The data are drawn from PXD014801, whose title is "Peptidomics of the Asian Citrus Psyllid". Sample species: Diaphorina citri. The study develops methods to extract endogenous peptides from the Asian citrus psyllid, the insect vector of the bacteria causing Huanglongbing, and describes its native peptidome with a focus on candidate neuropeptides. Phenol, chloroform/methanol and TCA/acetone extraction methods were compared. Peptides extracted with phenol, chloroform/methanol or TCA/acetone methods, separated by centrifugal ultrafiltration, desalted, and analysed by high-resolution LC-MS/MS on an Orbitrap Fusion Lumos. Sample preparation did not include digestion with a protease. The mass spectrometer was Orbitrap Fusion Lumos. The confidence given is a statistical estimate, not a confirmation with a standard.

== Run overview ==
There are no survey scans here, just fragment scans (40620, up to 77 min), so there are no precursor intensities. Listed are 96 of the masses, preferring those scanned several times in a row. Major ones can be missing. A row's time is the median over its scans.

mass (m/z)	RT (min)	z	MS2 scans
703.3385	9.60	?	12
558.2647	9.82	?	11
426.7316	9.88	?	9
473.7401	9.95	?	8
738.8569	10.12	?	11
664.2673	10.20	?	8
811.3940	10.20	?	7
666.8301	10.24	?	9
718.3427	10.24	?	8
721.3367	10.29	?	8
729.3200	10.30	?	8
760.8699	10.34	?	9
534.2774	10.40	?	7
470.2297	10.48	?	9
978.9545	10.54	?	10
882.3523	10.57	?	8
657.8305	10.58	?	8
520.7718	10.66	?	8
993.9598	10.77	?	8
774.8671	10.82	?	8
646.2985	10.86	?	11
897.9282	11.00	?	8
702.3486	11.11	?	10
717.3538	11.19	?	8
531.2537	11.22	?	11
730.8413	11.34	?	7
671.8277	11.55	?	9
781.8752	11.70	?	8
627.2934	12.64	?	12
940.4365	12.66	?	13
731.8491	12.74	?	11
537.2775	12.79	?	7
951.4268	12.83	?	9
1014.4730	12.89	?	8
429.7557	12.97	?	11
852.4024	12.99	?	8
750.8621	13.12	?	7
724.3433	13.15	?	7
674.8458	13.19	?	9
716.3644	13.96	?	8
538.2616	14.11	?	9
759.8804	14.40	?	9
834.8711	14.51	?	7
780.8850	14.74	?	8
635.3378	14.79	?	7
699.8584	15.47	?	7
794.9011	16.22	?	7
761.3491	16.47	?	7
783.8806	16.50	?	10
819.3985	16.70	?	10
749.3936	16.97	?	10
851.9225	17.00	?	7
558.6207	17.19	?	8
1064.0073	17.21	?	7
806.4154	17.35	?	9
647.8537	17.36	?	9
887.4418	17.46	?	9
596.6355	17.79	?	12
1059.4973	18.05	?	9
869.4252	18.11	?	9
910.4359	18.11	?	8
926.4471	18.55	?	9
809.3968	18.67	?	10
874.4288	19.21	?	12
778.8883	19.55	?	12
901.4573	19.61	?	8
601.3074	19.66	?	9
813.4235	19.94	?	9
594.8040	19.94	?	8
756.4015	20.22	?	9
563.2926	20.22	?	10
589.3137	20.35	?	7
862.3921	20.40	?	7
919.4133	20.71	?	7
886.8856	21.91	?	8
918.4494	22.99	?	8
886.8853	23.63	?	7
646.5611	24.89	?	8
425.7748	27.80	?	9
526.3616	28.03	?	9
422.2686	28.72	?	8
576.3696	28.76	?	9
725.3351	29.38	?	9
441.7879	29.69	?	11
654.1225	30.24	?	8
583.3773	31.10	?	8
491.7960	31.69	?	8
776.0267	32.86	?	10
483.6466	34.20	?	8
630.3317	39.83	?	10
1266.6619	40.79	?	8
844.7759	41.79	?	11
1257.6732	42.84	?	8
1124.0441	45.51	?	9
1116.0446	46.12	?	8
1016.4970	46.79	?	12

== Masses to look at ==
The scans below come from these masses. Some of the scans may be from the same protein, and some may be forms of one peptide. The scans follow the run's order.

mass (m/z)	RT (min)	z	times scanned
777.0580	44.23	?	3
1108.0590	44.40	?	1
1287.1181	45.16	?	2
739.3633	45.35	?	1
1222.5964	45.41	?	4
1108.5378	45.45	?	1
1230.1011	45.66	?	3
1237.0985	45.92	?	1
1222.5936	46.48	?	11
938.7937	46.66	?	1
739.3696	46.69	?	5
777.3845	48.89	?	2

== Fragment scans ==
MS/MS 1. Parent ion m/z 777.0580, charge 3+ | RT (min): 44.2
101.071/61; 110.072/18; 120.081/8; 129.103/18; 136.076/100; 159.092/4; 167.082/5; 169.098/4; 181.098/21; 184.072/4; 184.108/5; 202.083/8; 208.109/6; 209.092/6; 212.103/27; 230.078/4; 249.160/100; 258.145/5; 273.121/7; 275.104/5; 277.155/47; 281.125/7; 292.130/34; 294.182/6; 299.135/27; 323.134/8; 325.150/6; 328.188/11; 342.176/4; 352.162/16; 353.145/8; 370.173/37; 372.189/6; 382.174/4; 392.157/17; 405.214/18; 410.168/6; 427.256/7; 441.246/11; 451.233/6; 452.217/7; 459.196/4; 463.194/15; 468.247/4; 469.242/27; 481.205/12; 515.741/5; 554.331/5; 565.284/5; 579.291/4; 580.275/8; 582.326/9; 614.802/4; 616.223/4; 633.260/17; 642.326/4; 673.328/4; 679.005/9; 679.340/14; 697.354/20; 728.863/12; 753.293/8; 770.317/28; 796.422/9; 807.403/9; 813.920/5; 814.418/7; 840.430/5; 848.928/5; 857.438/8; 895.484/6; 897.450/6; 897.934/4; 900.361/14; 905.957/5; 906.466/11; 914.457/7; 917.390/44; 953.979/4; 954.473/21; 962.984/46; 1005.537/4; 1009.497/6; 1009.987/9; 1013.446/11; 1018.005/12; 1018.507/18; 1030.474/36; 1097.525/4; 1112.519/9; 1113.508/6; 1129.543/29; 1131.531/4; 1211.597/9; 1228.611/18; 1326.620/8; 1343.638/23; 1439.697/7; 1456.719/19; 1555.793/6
Annotation:
a2	249.160
Y immonium	136.076
Q immonium	101.071
b2	277.155
y17²⁺	962.984
y7	917.390
PNSA internal	370.173
y8	1030.474
YQ internal	292.130
y9	1129.543
y6	770.317
PNS internal	299.135
PNSAV internal	469.242
PN internal	212.103
y11	1343.638
y17-NH3²⁺	954.473
y12	1456.719
b3	405.214
y18-NH3²⁺	1018.507
H immonium	110.072
y10	1228.611
y5	633.260
y7-NH3	900.361
y12²⁺	728.863
y18-H2O²⁺	1018.005
y8-NH3	1013.446
VLD internal	328.188
PNSAVL internal	582.326
y9-NH3	1112.519
NS internal	202.083
y6-NH3	753.293
F immonium	120.081
y11-NH3	1326.620
y15²⁺	857.438
NSA internal	273.121
PNS-H2O internal	281.125
y16²⁺	914.457
VLDV internal	427.256
y14²⁺+i	814.418
y12-NH3	1439.697
y13	1555.793
NSAV internal	372.189
y14²⁺	813.920
y15-NH3²⁺	848.928
PN-CO internal	184.108
SAV internal	258.145
y8²⁺	515.741
y7²⁺	459.196
y17-H2O²⁺	953.979
y17³⁺	642.326
y2-NH3	230.078
NS-H2O internal	184.072
Rank 1: IYQPNSAVLDVVIFHRDDNN
Certainty: firm, 99%

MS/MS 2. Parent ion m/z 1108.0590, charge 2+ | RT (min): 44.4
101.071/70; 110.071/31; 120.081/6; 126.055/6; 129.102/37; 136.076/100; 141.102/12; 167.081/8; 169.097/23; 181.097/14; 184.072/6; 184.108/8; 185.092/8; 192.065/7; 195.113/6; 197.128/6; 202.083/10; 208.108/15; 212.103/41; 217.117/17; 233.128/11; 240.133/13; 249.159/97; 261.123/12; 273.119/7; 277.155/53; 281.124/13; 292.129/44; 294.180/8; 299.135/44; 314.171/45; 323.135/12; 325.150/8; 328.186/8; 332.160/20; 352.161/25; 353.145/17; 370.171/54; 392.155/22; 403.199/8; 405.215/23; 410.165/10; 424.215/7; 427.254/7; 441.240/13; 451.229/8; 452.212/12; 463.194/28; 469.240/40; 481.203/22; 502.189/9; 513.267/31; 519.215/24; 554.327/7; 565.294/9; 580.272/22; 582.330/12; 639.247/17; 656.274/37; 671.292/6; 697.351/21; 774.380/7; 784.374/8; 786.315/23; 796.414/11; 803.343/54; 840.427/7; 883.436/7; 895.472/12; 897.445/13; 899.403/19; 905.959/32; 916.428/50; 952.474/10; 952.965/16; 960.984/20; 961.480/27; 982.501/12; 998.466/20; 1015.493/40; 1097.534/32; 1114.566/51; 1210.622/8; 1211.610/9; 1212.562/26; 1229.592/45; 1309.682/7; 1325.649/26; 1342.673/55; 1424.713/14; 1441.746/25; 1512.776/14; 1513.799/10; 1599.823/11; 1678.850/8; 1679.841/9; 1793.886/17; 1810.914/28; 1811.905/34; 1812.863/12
Against scan 1, this peptide measures about 114.05 Da lighter. Shared peaks include scan 1's b2 and b3. Moved by the same mass: scan 1's y5 to 519.215 (y4 here), y6 to 656.274 (y5 here), y7 to 803.343 (y6 here), y8 to 916.428 (y7 here), y9 to 1015.493 (y8 here).
Annotation:
Y immonium	136.076
a2	249.159
Q immonium	101.071
y11	1342.673
PNSA internal	370.171
y6	803.343
b2	277.155
y9	1114.566
y7	916.428
y10	1229.592
DVV internal	314.171
PNS internal	299.135
YQ internal	292.129
PN internal	212.103
PNSAV internal	469.240
y8	1015.493
y5	656.274
y16+i	1811.905
y9-NH3	1097.534
y16²⁺	905.959
H immonium	110.071
y16	1810.914
y17-NH3²⁺	961.480
y11-NH3	1325.649
y10-NH3	1212.562
y12	1441.746
y4	519.215
y6-NH3	786.315
b3	405.215
y8-NH3	998.466
y17-H2O²⁺	960.984
y7-NH3	899.403
y16-NH3	1793.886
y5-NH3	639.247
y12-NH3	1424.713
y13	1512.776
PNS-H2O internal	281.124
y16-NH3²⁺	897.445
y14	1599.823
NS internal	202.083
y4-NH3	502.189
VLD internal	328.186
PN-CO internal	184.108
VLDV internal	427.254
NSA internal	273.119
b7	774.380
F immonium	120.081
NS-H2O internal	184.072
Rank 1: IYQPNSAVLDVVIFHRDDN
Certainty: firm, 99%

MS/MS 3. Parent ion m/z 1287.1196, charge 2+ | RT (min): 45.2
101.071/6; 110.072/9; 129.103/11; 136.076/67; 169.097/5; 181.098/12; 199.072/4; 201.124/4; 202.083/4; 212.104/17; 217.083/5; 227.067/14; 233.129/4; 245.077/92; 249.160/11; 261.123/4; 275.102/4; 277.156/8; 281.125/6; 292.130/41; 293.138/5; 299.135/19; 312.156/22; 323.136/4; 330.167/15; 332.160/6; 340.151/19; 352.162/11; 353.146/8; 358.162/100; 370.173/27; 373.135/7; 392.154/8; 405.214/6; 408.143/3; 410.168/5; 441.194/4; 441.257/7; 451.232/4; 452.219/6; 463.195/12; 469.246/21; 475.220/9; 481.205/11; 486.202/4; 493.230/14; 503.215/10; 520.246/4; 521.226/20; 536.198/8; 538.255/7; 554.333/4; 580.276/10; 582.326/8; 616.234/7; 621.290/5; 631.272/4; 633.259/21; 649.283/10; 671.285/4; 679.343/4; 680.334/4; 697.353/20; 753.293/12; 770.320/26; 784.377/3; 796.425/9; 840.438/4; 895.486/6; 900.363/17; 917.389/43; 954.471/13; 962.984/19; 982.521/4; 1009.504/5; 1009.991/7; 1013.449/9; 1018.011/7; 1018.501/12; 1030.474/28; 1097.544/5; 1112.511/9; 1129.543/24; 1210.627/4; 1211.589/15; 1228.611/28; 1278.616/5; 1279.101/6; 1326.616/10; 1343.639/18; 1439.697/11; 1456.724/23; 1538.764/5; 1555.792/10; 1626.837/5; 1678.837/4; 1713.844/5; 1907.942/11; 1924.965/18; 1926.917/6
Compared with scan 1, this peptide measures about 244.07 Da heavier. The peaks in common include that scan's y7, y8, y9, y10, y11, y12, y13 and y17²⁺. Moved by the same mass: that scan's b2 to 521.226 (b4 here), b3 to 649.283 (b5 here).
Annotation:
b3	358.162
b2	245.077
Y immonium	136.076
y7	917.389
YQ internal	292.130
y8	1030.474
y10	1228.611
PNSA internal	370.173
y6	770.320
y9	1129.543
y12	1456.724
y5	633.259
PNSAV internal	469.246
b4	521.226
b3-H2O	340.151
PNS internal	299.135
y17²⁺	962.984
y17	1924.965
y11	1343.639
y7-NH3	900.363
PN internal	212.104
y10-NH3	1211.589
a3	330.167
a4	493.230
b2-H2O	227.067
y17-NH3²⁺	954.471
y18-NH3²⁺	1018.501
y6-NH3	753.293
y17-NH3	1907.942
IY-CO internal	249.160
y12-NH3	1439.697
b4-H2O	503.215
b5	649.283
y13	1555.792
y11-NH3	1326.616
y8-NH3	1013.449
y9-NH3	1112.511
H immonium	110.072
IY internal	277.156
PNSAVL internal	582.326
y5-NH3	616.234
y18-H2O²⁺	1018.011
IYQ internal	405.214
PNS-H2O internal	281.125
Q immonium	101.071
a2	217.083
y13-NH3	1538.764
y14	1626.837
a5	621.290
precursor-NH3²⁺	1278.616
b5-H2O	631.272
DIYQ internal	520.246
NS internal	202.083
Rank 1: EDIYQPNSAVLDVVIFHRDDNN
Certainty: firm, 99%

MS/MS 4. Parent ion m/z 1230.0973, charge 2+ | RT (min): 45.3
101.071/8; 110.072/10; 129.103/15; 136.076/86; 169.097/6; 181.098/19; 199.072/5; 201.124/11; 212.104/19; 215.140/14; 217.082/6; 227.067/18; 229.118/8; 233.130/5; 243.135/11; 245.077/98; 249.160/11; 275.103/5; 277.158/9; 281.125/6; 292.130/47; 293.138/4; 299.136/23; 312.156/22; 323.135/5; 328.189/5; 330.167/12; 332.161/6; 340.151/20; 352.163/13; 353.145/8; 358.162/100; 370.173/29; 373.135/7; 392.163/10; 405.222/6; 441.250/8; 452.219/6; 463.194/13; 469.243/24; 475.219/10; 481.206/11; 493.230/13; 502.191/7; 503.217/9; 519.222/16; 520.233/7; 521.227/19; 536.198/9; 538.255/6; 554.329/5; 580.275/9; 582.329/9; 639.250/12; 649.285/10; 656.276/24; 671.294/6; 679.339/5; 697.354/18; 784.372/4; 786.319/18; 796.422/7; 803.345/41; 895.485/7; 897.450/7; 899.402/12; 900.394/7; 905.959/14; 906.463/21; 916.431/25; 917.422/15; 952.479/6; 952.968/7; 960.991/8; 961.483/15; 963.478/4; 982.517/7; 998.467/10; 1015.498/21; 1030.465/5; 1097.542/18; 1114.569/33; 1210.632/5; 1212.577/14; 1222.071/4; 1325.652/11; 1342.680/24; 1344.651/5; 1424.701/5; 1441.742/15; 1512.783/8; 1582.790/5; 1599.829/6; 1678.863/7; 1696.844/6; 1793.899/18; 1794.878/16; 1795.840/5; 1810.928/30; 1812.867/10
Compared with scan 3, the neutral mass is about 114.04 Da lighter. Shared peaks include that scan's b2, b3, b4 and b5. Shifted by that mass: that scan's y5 to 519.222 (y4 here), y6 to 656.276 (y5 here), y7 to 803.345 (y6 here), y8 to 916.431 (y7 here), y9 to 1015.498 (y8 here).
Annotation:
b3	358.162
b2	245.077
Y immonium	136.076
YQ internal	292.130
y6	803.345
y9	1114.569
y16	1810.928
PNSA internal	370.173
y7	916.431
y5	656.276
y11	1342.680
PNSAV internal	469.243
PNS internal	299.136
y8	1015.498
y16²⁺+i	906.463
b3-H2O	340.151
b4	521.227
PN internal	212.104
y16-NH3	1793.899
y6-NH3	786.319
y9-NH3	1097.542
b2-H2O	227.067
y4	519.222
y17-NH3²⁺	961.483
y12	1441.742
y16²⁺	905.959
a4	493.230
y7-NH3	899.402
a3	330.167
y5-NH3	639.250
IY-CO internal	249.160
DI-CO internal	201.124
y11-NH3	1325.652
b5	649.285
H immonium	110.072
y8-NH3	998.467
b4-H2O	503.217
PNSAVL internal	582.329
IY internal	277.158
Q immonium	101.071
y13	1512.783
DI internal	229.118
y17-H2O²⁺	960.991
y16-NH3²⁺	897.450
y4-NH3	502.191
a2	217.082
PNS-H2O internal	281.125
y14	1599.829
y15-NH3	1696.844
y14-NH3	1582.790
VLD internal	328.189
Rank 1: EDIYQPNSAVLDVVIFHRDDN
Certainty: firm, 99%

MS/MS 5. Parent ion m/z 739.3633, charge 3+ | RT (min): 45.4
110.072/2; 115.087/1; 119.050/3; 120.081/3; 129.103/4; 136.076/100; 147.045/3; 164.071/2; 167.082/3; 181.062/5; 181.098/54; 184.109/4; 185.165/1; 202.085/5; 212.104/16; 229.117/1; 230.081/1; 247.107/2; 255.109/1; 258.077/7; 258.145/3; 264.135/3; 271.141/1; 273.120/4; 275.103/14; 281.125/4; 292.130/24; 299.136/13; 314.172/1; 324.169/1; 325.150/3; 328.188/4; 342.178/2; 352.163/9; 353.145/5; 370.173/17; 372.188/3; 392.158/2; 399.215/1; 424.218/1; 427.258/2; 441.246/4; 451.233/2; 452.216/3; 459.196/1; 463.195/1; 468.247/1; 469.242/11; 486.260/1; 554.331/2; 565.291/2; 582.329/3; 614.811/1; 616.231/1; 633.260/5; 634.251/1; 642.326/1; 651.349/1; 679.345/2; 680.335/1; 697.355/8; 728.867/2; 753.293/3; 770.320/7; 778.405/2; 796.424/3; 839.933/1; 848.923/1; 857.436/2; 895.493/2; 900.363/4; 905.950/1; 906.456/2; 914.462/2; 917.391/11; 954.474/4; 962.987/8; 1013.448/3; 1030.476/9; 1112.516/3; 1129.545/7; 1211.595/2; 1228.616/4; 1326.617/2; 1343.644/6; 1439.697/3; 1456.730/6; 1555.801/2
Compared with scan 1, this peptide measures about 113.08 Da lighter. The peaks in common include that scan's y11, y12, y12²⁺, y13, y15²⁺, y16²⁺, y17²⁺ and y17³⁺. Moved by the same mass: that scan's b3 to 292.130 (b2 here).
Annotation:
Y immonium	136.076
b2	292.130
PNSA internal	370.173
PN internal	212.104
b2-NH3	275.103
PNS internal	299.136
y7	917.391
PNSAV internal	469.242
y8	1030.476
y17²⁺	962.987
y6	770.320
y9	1129.545
y12	1456.730
y11	1343.644
NS internal	202.085
y5	633.260
y10	1228.616
NSA internal	273.120
PNS-H2O internal	281.125
VLD internal	328.188
y7-NH3	900.363
y17-NH3²⁺	954.474
PN-CO internal	184.109
PNSAVL internal	582.329
y8-NH3	1013.448
NSAV internal	372.188
SAV internal	258.145
F immonium	120.081
y6-NH3	753.293
a2	264.135
y12-NH3	1439.697
y9-NH3	1112.516
y11-NH3	1326.617
VLDV internal	427.258
y10-NH3	1211.595
H immonium	110.072
y15²⁺	857.436
y13²⁺	778.405
y16-NH3²⁺+i	906.456
y13	1555.801
y12²⁺	728.867
y2	247.107
y16²⁺	914.462
y16-NH3²⁺	905.950
y5-NH3	616.231
y17³⁺	642.326
y10²⁺	614.811
y2-NH3	230.081
DVV internal	314.172
NSA-H2O internal	255.109
y7²⁺	459.196
y15-NH3²⁺	848.923
Rank 1: YQPNSAVLDVVIFHRDDNN
Certainty: firm, 99%

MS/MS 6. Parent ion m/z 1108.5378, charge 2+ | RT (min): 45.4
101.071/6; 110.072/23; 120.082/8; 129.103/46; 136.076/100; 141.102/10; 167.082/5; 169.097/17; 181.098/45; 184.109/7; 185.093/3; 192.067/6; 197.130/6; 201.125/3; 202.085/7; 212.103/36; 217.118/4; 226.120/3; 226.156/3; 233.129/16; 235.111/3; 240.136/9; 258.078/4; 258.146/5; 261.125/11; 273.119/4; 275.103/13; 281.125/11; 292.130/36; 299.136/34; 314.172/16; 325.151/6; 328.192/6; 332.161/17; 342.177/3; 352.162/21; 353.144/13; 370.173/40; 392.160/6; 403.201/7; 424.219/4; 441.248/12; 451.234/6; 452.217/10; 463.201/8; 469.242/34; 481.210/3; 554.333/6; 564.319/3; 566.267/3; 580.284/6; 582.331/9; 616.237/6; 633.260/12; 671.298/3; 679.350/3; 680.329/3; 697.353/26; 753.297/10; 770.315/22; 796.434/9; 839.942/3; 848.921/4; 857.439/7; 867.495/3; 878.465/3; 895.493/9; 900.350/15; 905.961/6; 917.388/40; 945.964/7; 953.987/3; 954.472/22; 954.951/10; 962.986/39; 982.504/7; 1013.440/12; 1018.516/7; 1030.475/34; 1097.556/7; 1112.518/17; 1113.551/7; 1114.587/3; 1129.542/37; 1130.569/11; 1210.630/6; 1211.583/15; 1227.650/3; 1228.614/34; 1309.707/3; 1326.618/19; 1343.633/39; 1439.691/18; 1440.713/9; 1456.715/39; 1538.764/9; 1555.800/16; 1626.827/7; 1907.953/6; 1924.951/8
Same neutral mass as scan 5, at another charge and at about the same time. Recurring here: scan 5's y8, y9, y10, y11, y12, y13, y15²⁺ and y17²⁺.
Annotation:
Y immonium	136.076
PNSA internal	370.173
y7	917.388
y12	1456.715
y17²⁺	962.986
y11	1343.633
y9	1129.542
b2	292.130
PN internal	212.103
PNSAV internal	469.242
PNS internal	299.136
y8	1030.475
y10	1228.614
H immonium	110.072
y17-NH3²⁺	954.472
y6	770.315
y11-NH3	1326.618
y12-NH3	1439.691
y9-NH3	1112.518
DVV internal	314.172
y13	1555.800
y10-NH3	1211.583
y7-NH3	900.350
b2-NH3	275.103
y5	633.260
y8-NH3	1013.440
PNS-H2O internal	281.125
y6-NH3	753.297
y13-NH3	1538.764
SAV-H2O internal	240.136
F immonium	120.082
y17	1924.951
NS internal	202.085
PN-CO internal	184.109
y14	1626.827
y15²⁺	857.439
y17-NH3	1907.953
Q immonium	101.071
y5-NH3	616.237
SAV internal	258.146
y15-NH3²⁺	848.921
NSA internal	273.119
QP internal	226.120
y17-H2O²⁺	953.987
Rank 1: YQPNSAVLDVVIFHRDDNN
Certainty: firm, 99%

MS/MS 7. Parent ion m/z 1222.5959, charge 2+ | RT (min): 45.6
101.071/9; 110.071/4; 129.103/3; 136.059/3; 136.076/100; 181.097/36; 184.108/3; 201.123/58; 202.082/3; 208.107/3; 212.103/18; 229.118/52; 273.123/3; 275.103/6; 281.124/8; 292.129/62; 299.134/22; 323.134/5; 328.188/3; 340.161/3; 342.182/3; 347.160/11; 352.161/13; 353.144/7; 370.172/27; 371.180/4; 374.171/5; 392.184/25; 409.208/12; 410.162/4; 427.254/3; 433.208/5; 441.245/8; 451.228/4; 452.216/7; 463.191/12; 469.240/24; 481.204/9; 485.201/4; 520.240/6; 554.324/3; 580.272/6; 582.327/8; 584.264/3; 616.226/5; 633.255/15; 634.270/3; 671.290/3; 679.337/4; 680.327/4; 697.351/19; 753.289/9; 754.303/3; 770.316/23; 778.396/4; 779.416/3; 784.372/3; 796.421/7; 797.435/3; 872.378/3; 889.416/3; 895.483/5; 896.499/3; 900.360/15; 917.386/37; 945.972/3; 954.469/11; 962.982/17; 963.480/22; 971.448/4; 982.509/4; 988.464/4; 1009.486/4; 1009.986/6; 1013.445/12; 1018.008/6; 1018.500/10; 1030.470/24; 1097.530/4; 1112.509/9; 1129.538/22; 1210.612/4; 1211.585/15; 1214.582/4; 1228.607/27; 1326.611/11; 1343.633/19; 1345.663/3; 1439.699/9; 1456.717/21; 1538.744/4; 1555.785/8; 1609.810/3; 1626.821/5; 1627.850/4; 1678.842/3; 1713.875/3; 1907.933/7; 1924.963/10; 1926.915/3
Relative to scan 1, the neutral mass is about 115.03 Da heavier. Recurring here: scan 1's y7, y8, y9, y10, y11, y12, y13 and y17²⁺. Shifted by that mass: that scan's b2 to 392.184 (b3 here), b3 to 520.240 (b4 here).
Annotation:
Y immonium	136.076
YQ internal	292.129
a2	201.123
b2	229.118
y7	917.386
PNSA internal	370.172
y10	1228.607
b3	392.184
y8	1030.470
PNSAV internal	469.240
y6	770.316
y9	1129.538
y17²⁺+i	963.480
PNS internal	299.134
y12	1456.717
y11	1343.633
PN internal	212.103
y17²⁺	962.982
y7-NH3	900.360
y5	633.255
y10-NH3	1211.585
y8-NH3	1013.445
y17-NH3²⁺	954.469
y11-NH3	1326.611
y17	1924.963
y18-NH3²⁺	1018.500
y6-NH3	753.289
y12-NH3	1439.699
Q immonium	101.071
y9-NH3	1112.509
PNSAVL internal	582.327
y13	1555.785
PNS-H2O internal	281.124
y17-NH3	1907.933
y18-H2O²⁺	1018.008
b4	520.240
b3-H2O	374.171
y5-NH3	616.226
y14	1626.821
y13²⁺	778.396
b9	988.464
H immonium	110.071
b9-NH3	971.448
NS internal	202.082
b8-NH3	872.378
VLD internal	328.188
QPN internal	340.161
PN-CO internal	184.108
VLDV internal	427.254
y14-NH3	1609.810
Rank 1: DIYQPNSAVLDVVIFHRDDNN
Certainty: firm, 99%

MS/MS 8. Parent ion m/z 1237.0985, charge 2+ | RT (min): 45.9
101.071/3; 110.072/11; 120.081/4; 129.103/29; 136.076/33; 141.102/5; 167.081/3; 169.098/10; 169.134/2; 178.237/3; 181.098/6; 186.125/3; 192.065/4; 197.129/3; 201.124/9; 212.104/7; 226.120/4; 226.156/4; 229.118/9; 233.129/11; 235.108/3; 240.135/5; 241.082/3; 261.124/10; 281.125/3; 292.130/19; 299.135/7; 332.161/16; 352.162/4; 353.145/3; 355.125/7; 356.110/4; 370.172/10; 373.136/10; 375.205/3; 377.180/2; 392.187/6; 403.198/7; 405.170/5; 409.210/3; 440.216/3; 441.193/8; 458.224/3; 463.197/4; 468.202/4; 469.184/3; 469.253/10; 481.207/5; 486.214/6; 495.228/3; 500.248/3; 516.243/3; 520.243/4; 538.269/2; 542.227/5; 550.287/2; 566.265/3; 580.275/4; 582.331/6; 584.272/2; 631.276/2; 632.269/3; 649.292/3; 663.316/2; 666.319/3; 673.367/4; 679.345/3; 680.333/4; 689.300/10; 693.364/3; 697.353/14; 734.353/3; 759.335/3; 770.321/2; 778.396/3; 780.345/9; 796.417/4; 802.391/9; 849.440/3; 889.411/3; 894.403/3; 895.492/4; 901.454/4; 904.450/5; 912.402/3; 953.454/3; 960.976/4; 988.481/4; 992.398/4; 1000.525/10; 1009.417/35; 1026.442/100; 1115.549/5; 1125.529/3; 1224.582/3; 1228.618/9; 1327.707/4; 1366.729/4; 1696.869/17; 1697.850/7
Annotation:
Y immonium	136.076
y15	1696.869
H immonium	110.072
y8	1000.525
b3	373.136
PNSA internal	370.172
y5	689.300
y10	1228.618
y6	802.391
PNS internal	299.135
b3-H2O	355.125
b4	486.214
y9	1115.549
y3	405.170
y16-NH3²⁺	904.450
y4	542.227
y7	901.454
b4-H2O	468.202
y11	1327.707
DIYQ internal	520.243
b3-NH3	356.110
F immonium	120.081
a1	101.071
b2-NH3	241.082
b5	649.292
a4	458.224
b6-H2O	759.335
b4-NH3	469.184
PNS-H2O internal	281.125
b5-H2O	631.276
Rank 1: QEDIYQPNSAVLDVVIFHRDD
Certainty: firm, 99%

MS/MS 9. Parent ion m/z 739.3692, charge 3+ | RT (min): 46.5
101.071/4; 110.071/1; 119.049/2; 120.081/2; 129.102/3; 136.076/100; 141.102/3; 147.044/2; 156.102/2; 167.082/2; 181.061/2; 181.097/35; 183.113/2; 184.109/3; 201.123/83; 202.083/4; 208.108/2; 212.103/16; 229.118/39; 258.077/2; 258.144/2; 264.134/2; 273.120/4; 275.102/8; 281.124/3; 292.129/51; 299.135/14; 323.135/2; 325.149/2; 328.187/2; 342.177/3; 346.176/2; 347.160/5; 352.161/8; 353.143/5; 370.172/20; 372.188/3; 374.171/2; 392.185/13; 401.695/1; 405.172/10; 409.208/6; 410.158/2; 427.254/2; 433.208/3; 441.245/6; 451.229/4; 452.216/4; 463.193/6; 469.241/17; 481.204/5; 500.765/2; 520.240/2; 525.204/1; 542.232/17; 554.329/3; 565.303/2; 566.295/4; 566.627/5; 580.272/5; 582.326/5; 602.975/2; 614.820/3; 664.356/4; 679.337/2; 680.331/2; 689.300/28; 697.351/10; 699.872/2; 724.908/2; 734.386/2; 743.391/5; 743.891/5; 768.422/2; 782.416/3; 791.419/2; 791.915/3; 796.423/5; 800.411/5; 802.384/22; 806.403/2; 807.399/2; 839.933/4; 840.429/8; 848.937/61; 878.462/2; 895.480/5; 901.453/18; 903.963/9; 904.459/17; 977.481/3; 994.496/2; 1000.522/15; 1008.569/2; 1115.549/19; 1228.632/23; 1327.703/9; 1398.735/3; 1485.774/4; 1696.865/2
Compared with scan 7, the neutral mass is about 228.09 Da lighter. Shared peaks include scan 7's b2, b3 and b4. Moved by the same mass: scan 7's y5 to 405.172 (y3 here), y6 to 542.232 (y4 here), y7 to 689.300 (y5 here), y8 to 802.384 (y6 here), y9 to 901.453 (y7 here).
Annotation:
Y immonium	136.076
a2	201.123
y15²⁺	848.937
YQ internal	292.129
b2	229.118
y5	689.300
y10	1228.632
y6	802.384
PNSA internal	370.172
y9	1115.549
y7	901.453
PNSAV internal	469.241
y16-NH3²⁺	904.459
y4	542.232
PN internal	212.103
y8	1000.522
PNS internal	299.135
b3	392.185
y3	405.172
y11	1327.703
y16-H2O²⁺	903.963
y15-NH3²⁺	840.429
PNSAVL internal	582.326
y13²⁺+i	743.891
y13²⁺	743.391
y14²⁺	800.411
y11²⁺	664.356
y7²⁺	451.229
Q immonium	101.071
y13	1485.774
y15-H2O²⁺	839.933
NSA internal	273.120
NS internal	202.083
PN-CO internal	184.109
y12	1398.735
PNS-H2O internal	281.124
y10²⁺	614.820
NSAV internal	372.188
y12²⁺	699.872
VLD internal	328.187
YQ-CO internal	264.134
b3-H2O	374.171
b4	520.240
y17²⁺	994.496
F immonium	120.081
SAV internal	258.144
y15	1696.865
y13-H2O²⁺	734.386
VLDV internal	427.254
y8²⁺	500.765
y4-NH3	525.204
H immonium	110.071
y6²⁺	401.695
Rank 1: DIYQPNSAVLDVVIFHRDD
Certainty: firm, 99%

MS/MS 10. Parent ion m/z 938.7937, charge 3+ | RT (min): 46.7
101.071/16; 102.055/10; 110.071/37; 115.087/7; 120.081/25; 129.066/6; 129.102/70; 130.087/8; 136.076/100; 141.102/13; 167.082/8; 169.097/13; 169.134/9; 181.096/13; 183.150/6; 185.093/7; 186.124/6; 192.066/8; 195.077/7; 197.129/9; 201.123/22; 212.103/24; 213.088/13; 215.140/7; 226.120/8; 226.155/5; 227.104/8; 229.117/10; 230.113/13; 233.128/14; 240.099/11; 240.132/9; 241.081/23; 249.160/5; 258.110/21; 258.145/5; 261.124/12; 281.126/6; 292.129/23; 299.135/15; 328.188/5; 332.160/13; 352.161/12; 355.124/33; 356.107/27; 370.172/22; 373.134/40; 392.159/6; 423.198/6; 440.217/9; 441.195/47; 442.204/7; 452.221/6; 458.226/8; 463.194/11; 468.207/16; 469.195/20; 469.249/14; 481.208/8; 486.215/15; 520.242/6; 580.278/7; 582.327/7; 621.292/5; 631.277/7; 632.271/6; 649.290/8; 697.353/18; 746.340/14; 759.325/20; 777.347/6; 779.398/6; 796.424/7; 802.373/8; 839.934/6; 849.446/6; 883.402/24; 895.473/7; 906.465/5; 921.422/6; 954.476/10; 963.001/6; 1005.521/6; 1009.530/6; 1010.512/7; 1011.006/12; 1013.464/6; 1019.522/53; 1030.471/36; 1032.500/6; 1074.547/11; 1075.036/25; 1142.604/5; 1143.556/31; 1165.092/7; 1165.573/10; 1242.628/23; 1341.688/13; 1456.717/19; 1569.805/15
Compared with scan 8, this peptide measures about 341.18 Da heavier. Recurring here: that scan's b3, b4 and b5. Shifted by that mass: scan 8's y3 to 746.340 (y6 here), y4 to 883.402 (y7 here), y5 to 1030.471 (y8 here), y6 to 1143.556 (y9 here), y7 to 1242.628 (y10 here).
Annotation:
Y immonium	136.076
y18²⁺	1019.522
b3	373.134
H immonium	110.071
y8	1030.471
b3-H2O	355.124
y9	1143.556
b3-NH3	356.107
F immonium	120.081
y19-NH3²⁺	1075.036
y7	883.402
PN internal	212.103
y10	1242.628
YQ internal	292.129
b2-NH3	241.081
PNSA internal	370.172
b2	258.110
b4-NH3	469.195
b6-H2O	759.325
y12	1456.717
b4-H2O	468.207
a1	101.071
PNS internal	299.135
y13	1569.805
b4	486.215
y6	746.340
y11	1341.688
a2	230.113
y18-NH3²⁺	1011.006
y19-H2O²⁺	1074.547
b2-H2O	240.099
y2-NH3	229.117
E immonium	102.055
a4	458.226
b5	649.290
QP internal	226.120
y20²⁺	1165.092
y7²⁺	442.204
PNSAVL internal	582.327
y18-H2O²⁺	1010.512
b5-H2O	631.277
PNS-H2O internal	281.126
b6	777.347
DIYQ internal	520.242
a5	621.292
SAV internal	258.145
VLD internal	328.188
Rank 1: QEDIYQPNSAVLDVVIFHRDDNNI
Certainty: firm, 99%

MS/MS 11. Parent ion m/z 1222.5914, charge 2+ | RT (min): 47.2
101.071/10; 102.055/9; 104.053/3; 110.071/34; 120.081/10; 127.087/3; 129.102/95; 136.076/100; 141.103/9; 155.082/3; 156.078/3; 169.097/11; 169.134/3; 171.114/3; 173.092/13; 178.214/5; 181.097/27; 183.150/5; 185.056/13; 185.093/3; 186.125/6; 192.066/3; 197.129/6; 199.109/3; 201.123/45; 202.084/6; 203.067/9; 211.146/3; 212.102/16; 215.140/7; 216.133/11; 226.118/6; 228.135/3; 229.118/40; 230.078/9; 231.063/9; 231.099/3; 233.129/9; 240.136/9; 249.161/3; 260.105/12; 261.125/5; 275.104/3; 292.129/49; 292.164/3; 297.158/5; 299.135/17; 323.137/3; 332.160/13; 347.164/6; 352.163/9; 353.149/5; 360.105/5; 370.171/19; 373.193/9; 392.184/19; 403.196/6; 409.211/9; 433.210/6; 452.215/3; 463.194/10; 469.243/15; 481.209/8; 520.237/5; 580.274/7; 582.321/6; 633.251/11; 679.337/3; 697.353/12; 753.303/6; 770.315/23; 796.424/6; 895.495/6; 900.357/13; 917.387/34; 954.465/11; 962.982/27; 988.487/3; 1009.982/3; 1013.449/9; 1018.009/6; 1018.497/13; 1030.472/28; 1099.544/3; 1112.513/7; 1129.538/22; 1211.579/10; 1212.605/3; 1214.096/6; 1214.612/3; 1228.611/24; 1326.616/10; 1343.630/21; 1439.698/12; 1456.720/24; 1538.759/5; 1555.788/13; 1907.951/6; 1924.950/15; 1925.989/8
Same precursor as scan 7, but 2 min later. Shared peaks include that scan's y8, y9, y10, y11, y12, y13, y17 and y17²⁺.
Annotation:
Y immonium	136.076
YQ internal	292.129
a2	201.123
b2	229.118
H immonium	110.071
y7	917.387
y8	1030.472
y17²⁺	962.982
y12	1456.720
y10	1228.611
y6	770.315
y9	1129.538
y11	1343.630
b3	392.184
PNSA internal	370.171
PNS internal	299.135
PN internal	212.102
PNSAV internal	469.243
y17	1924.950
y18-NH3²⁺	1018.497
y13	1555.788
y7-NH3	900.357
y12-NH3	1439.698
y5	633.251
y17-NH3²⁺	954.465
F immonium	120.081
y10-NH3	1211.579
y11-NH3	1326.616
Q immonium	101.071
DD-CO internal	203.067
y8-NH3	1013.449
y2-NH3	230.078
DD internal	231.063
y9-NH3	1112.513
PNSAVL internal	582.321
y6-NH3	753.303
y18-H2O²⁺	1018.009
QP internal	226.118
y17-NH3	1907.951
NS internal	202.084
precursor-NH3²⁺	1214.096
y13-NH3	1538.759
b4	520.237
AV internal	171.114
b9	988.487
b19²⁺	1099.544
Rank 1: DIYQPNSAVLDVVIFHRDDNN
Certainty: firm, 99%

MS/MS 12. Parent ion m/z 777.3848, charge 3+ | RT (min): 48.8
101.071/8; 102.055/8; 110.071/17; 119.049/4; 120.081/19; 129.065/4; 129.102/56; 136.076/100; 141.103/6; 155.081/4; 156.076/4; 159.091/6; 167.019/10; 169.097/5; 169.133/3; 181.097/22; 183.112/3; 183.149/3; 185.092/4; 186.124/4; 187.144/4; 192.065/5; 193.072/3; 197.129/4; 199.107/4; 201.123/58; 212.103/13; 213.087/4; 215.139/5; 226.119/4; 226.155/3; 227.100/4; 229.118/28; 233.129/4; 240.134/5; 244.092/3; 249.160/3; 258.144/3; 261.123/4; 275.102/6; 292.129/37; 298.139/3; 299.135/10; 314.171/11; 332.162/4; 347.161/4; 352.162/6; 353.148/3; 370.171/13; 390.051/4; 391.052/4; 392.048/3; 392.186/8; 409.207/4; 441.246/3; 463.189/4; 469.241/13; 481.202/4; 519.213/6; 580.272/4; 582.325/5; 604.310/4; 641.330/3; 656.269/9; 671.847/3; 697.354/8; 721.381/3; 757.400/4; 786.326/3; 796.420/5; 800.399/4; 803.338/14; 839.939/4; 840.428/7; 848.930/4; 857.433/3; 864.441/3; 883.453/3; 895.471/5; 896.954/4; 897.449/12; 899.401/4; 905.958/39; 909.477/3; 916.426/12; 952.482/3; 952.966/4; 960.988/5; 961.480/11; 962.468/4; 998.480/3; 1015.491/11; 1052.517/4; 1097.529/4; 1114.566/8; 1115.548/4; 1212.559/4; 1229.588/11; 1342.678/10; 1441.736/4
Compared with scan 11, this peptide measures about 114.04 Da lighter. Recurring here: that scan's b2 and b3. Moved by the same mass: scan 11's y5 to 519.213 (y4 here), y6 to 656.269 (y5 here), y7 to 803.338 (y6 here), y8 to 916.426 (y7 here), y9 to 1015.491 (y8 here).
Annotation:
Y immonium	136.076
a2	201.123
y16²⁺	905.958
YQ internal	292.129
b2	229.118
F immonium	120.081
H immonium	110.071
y6	803.338
PNSAV internal	469.241
PNSA internal	370.171
PN internal	212.103
b16-H2O²⁺	897.449
y7	916.426
y8	1015.491
DVV internal	314.171
y17-NH3²⁺	961.480
y10	1229.588
y11	1342.678
PNS internal	299.135
y5	656.269
y9	1114.566
Q immonium	101.071
b3	392.186
y4	519.213
PNSAVL internal	582.325
y17-H2O²⁺	960.988
SAV-H2O internal	240.134
QP internal	226.119
y14²⁺	800.399
y16-H2O²⁺	896.954
y7-NH3	899.401
y10-NH3	1212.559
y9-NH3	1097.529
y12	1441.736
y15-NH3²⁺	848.930
y12²⁺	721.381
y6-NH3	786.326
y8-NH3	998.480
y15²⁺	857.433
y11²⁺	671.847
SAV internal	258.144
Rank 1: DIYQPNSAVLDVVIFHRDDN
Certainty: firm, 99%

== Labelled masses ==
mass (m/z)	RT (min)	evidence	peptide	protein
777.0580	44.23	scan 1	IYQPNSAVLDVVIFHRDDNN	Allergen Cr-PI (A0A1S4EI64)
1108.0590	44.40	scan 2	IYQPNSAVLDVVIFHRDDN	Allergen Cr-PI (A0A1S4EI64)
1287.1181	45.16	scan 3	EDIYQPNSAVLDVVIFHRDDNN	Allergen Cr-PI (A0A1S4EI64)
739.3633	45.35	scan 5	YQPNSAVLDVVIFHRDDNN	Allergen Cr-PI (A0A1S4EI64)
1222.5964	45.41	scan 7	DIYQPNSAVLDVVIFHRDDNN	Allergen Cr-PI (A0A1S4EI64)
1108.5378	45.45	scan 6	YQPNSAVLDVVIFHRDDNN	Allergen Cr-PI (A0A1S4EI64)
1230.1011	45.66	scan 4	EDIYQPNSAVLDVVIFHRDDN	Allergen Cr-PI (A0A1S4EI64)
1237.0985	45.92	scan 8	QEDIYQPNSAVLDVVIFHRDD	Allergen Cr-PI (A0A1S4EI64)
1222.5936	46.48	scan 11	DIYQPNSAVLDVVIFHRDDNN	Allergen Cr-PI (A0A1S4EI64)
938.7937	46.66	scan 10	QEDIYQPNSAVLDVVIFHRDDNNI	Allergen Cr-PI (A0A1S4EI64)
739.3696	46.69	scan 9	DIYQPNSAVLDVVIFHRDD	Allergen Cr-PI (A0A1S4EI64)
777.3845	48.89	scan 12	DIYQPNSAVLDVVIFHRDDN	Allergen Cr-PI (A0A1S4EI64)

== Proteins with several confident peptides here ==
- Scans 1, 2, 3, 4, 5, 6, 7, 8, 9, 10, 11 and 12: 10 peptides of Allergen Cr-PI (LOC103514781, A0A1S4EI64). These scans cover residues 992-1015 of its 1078 residues.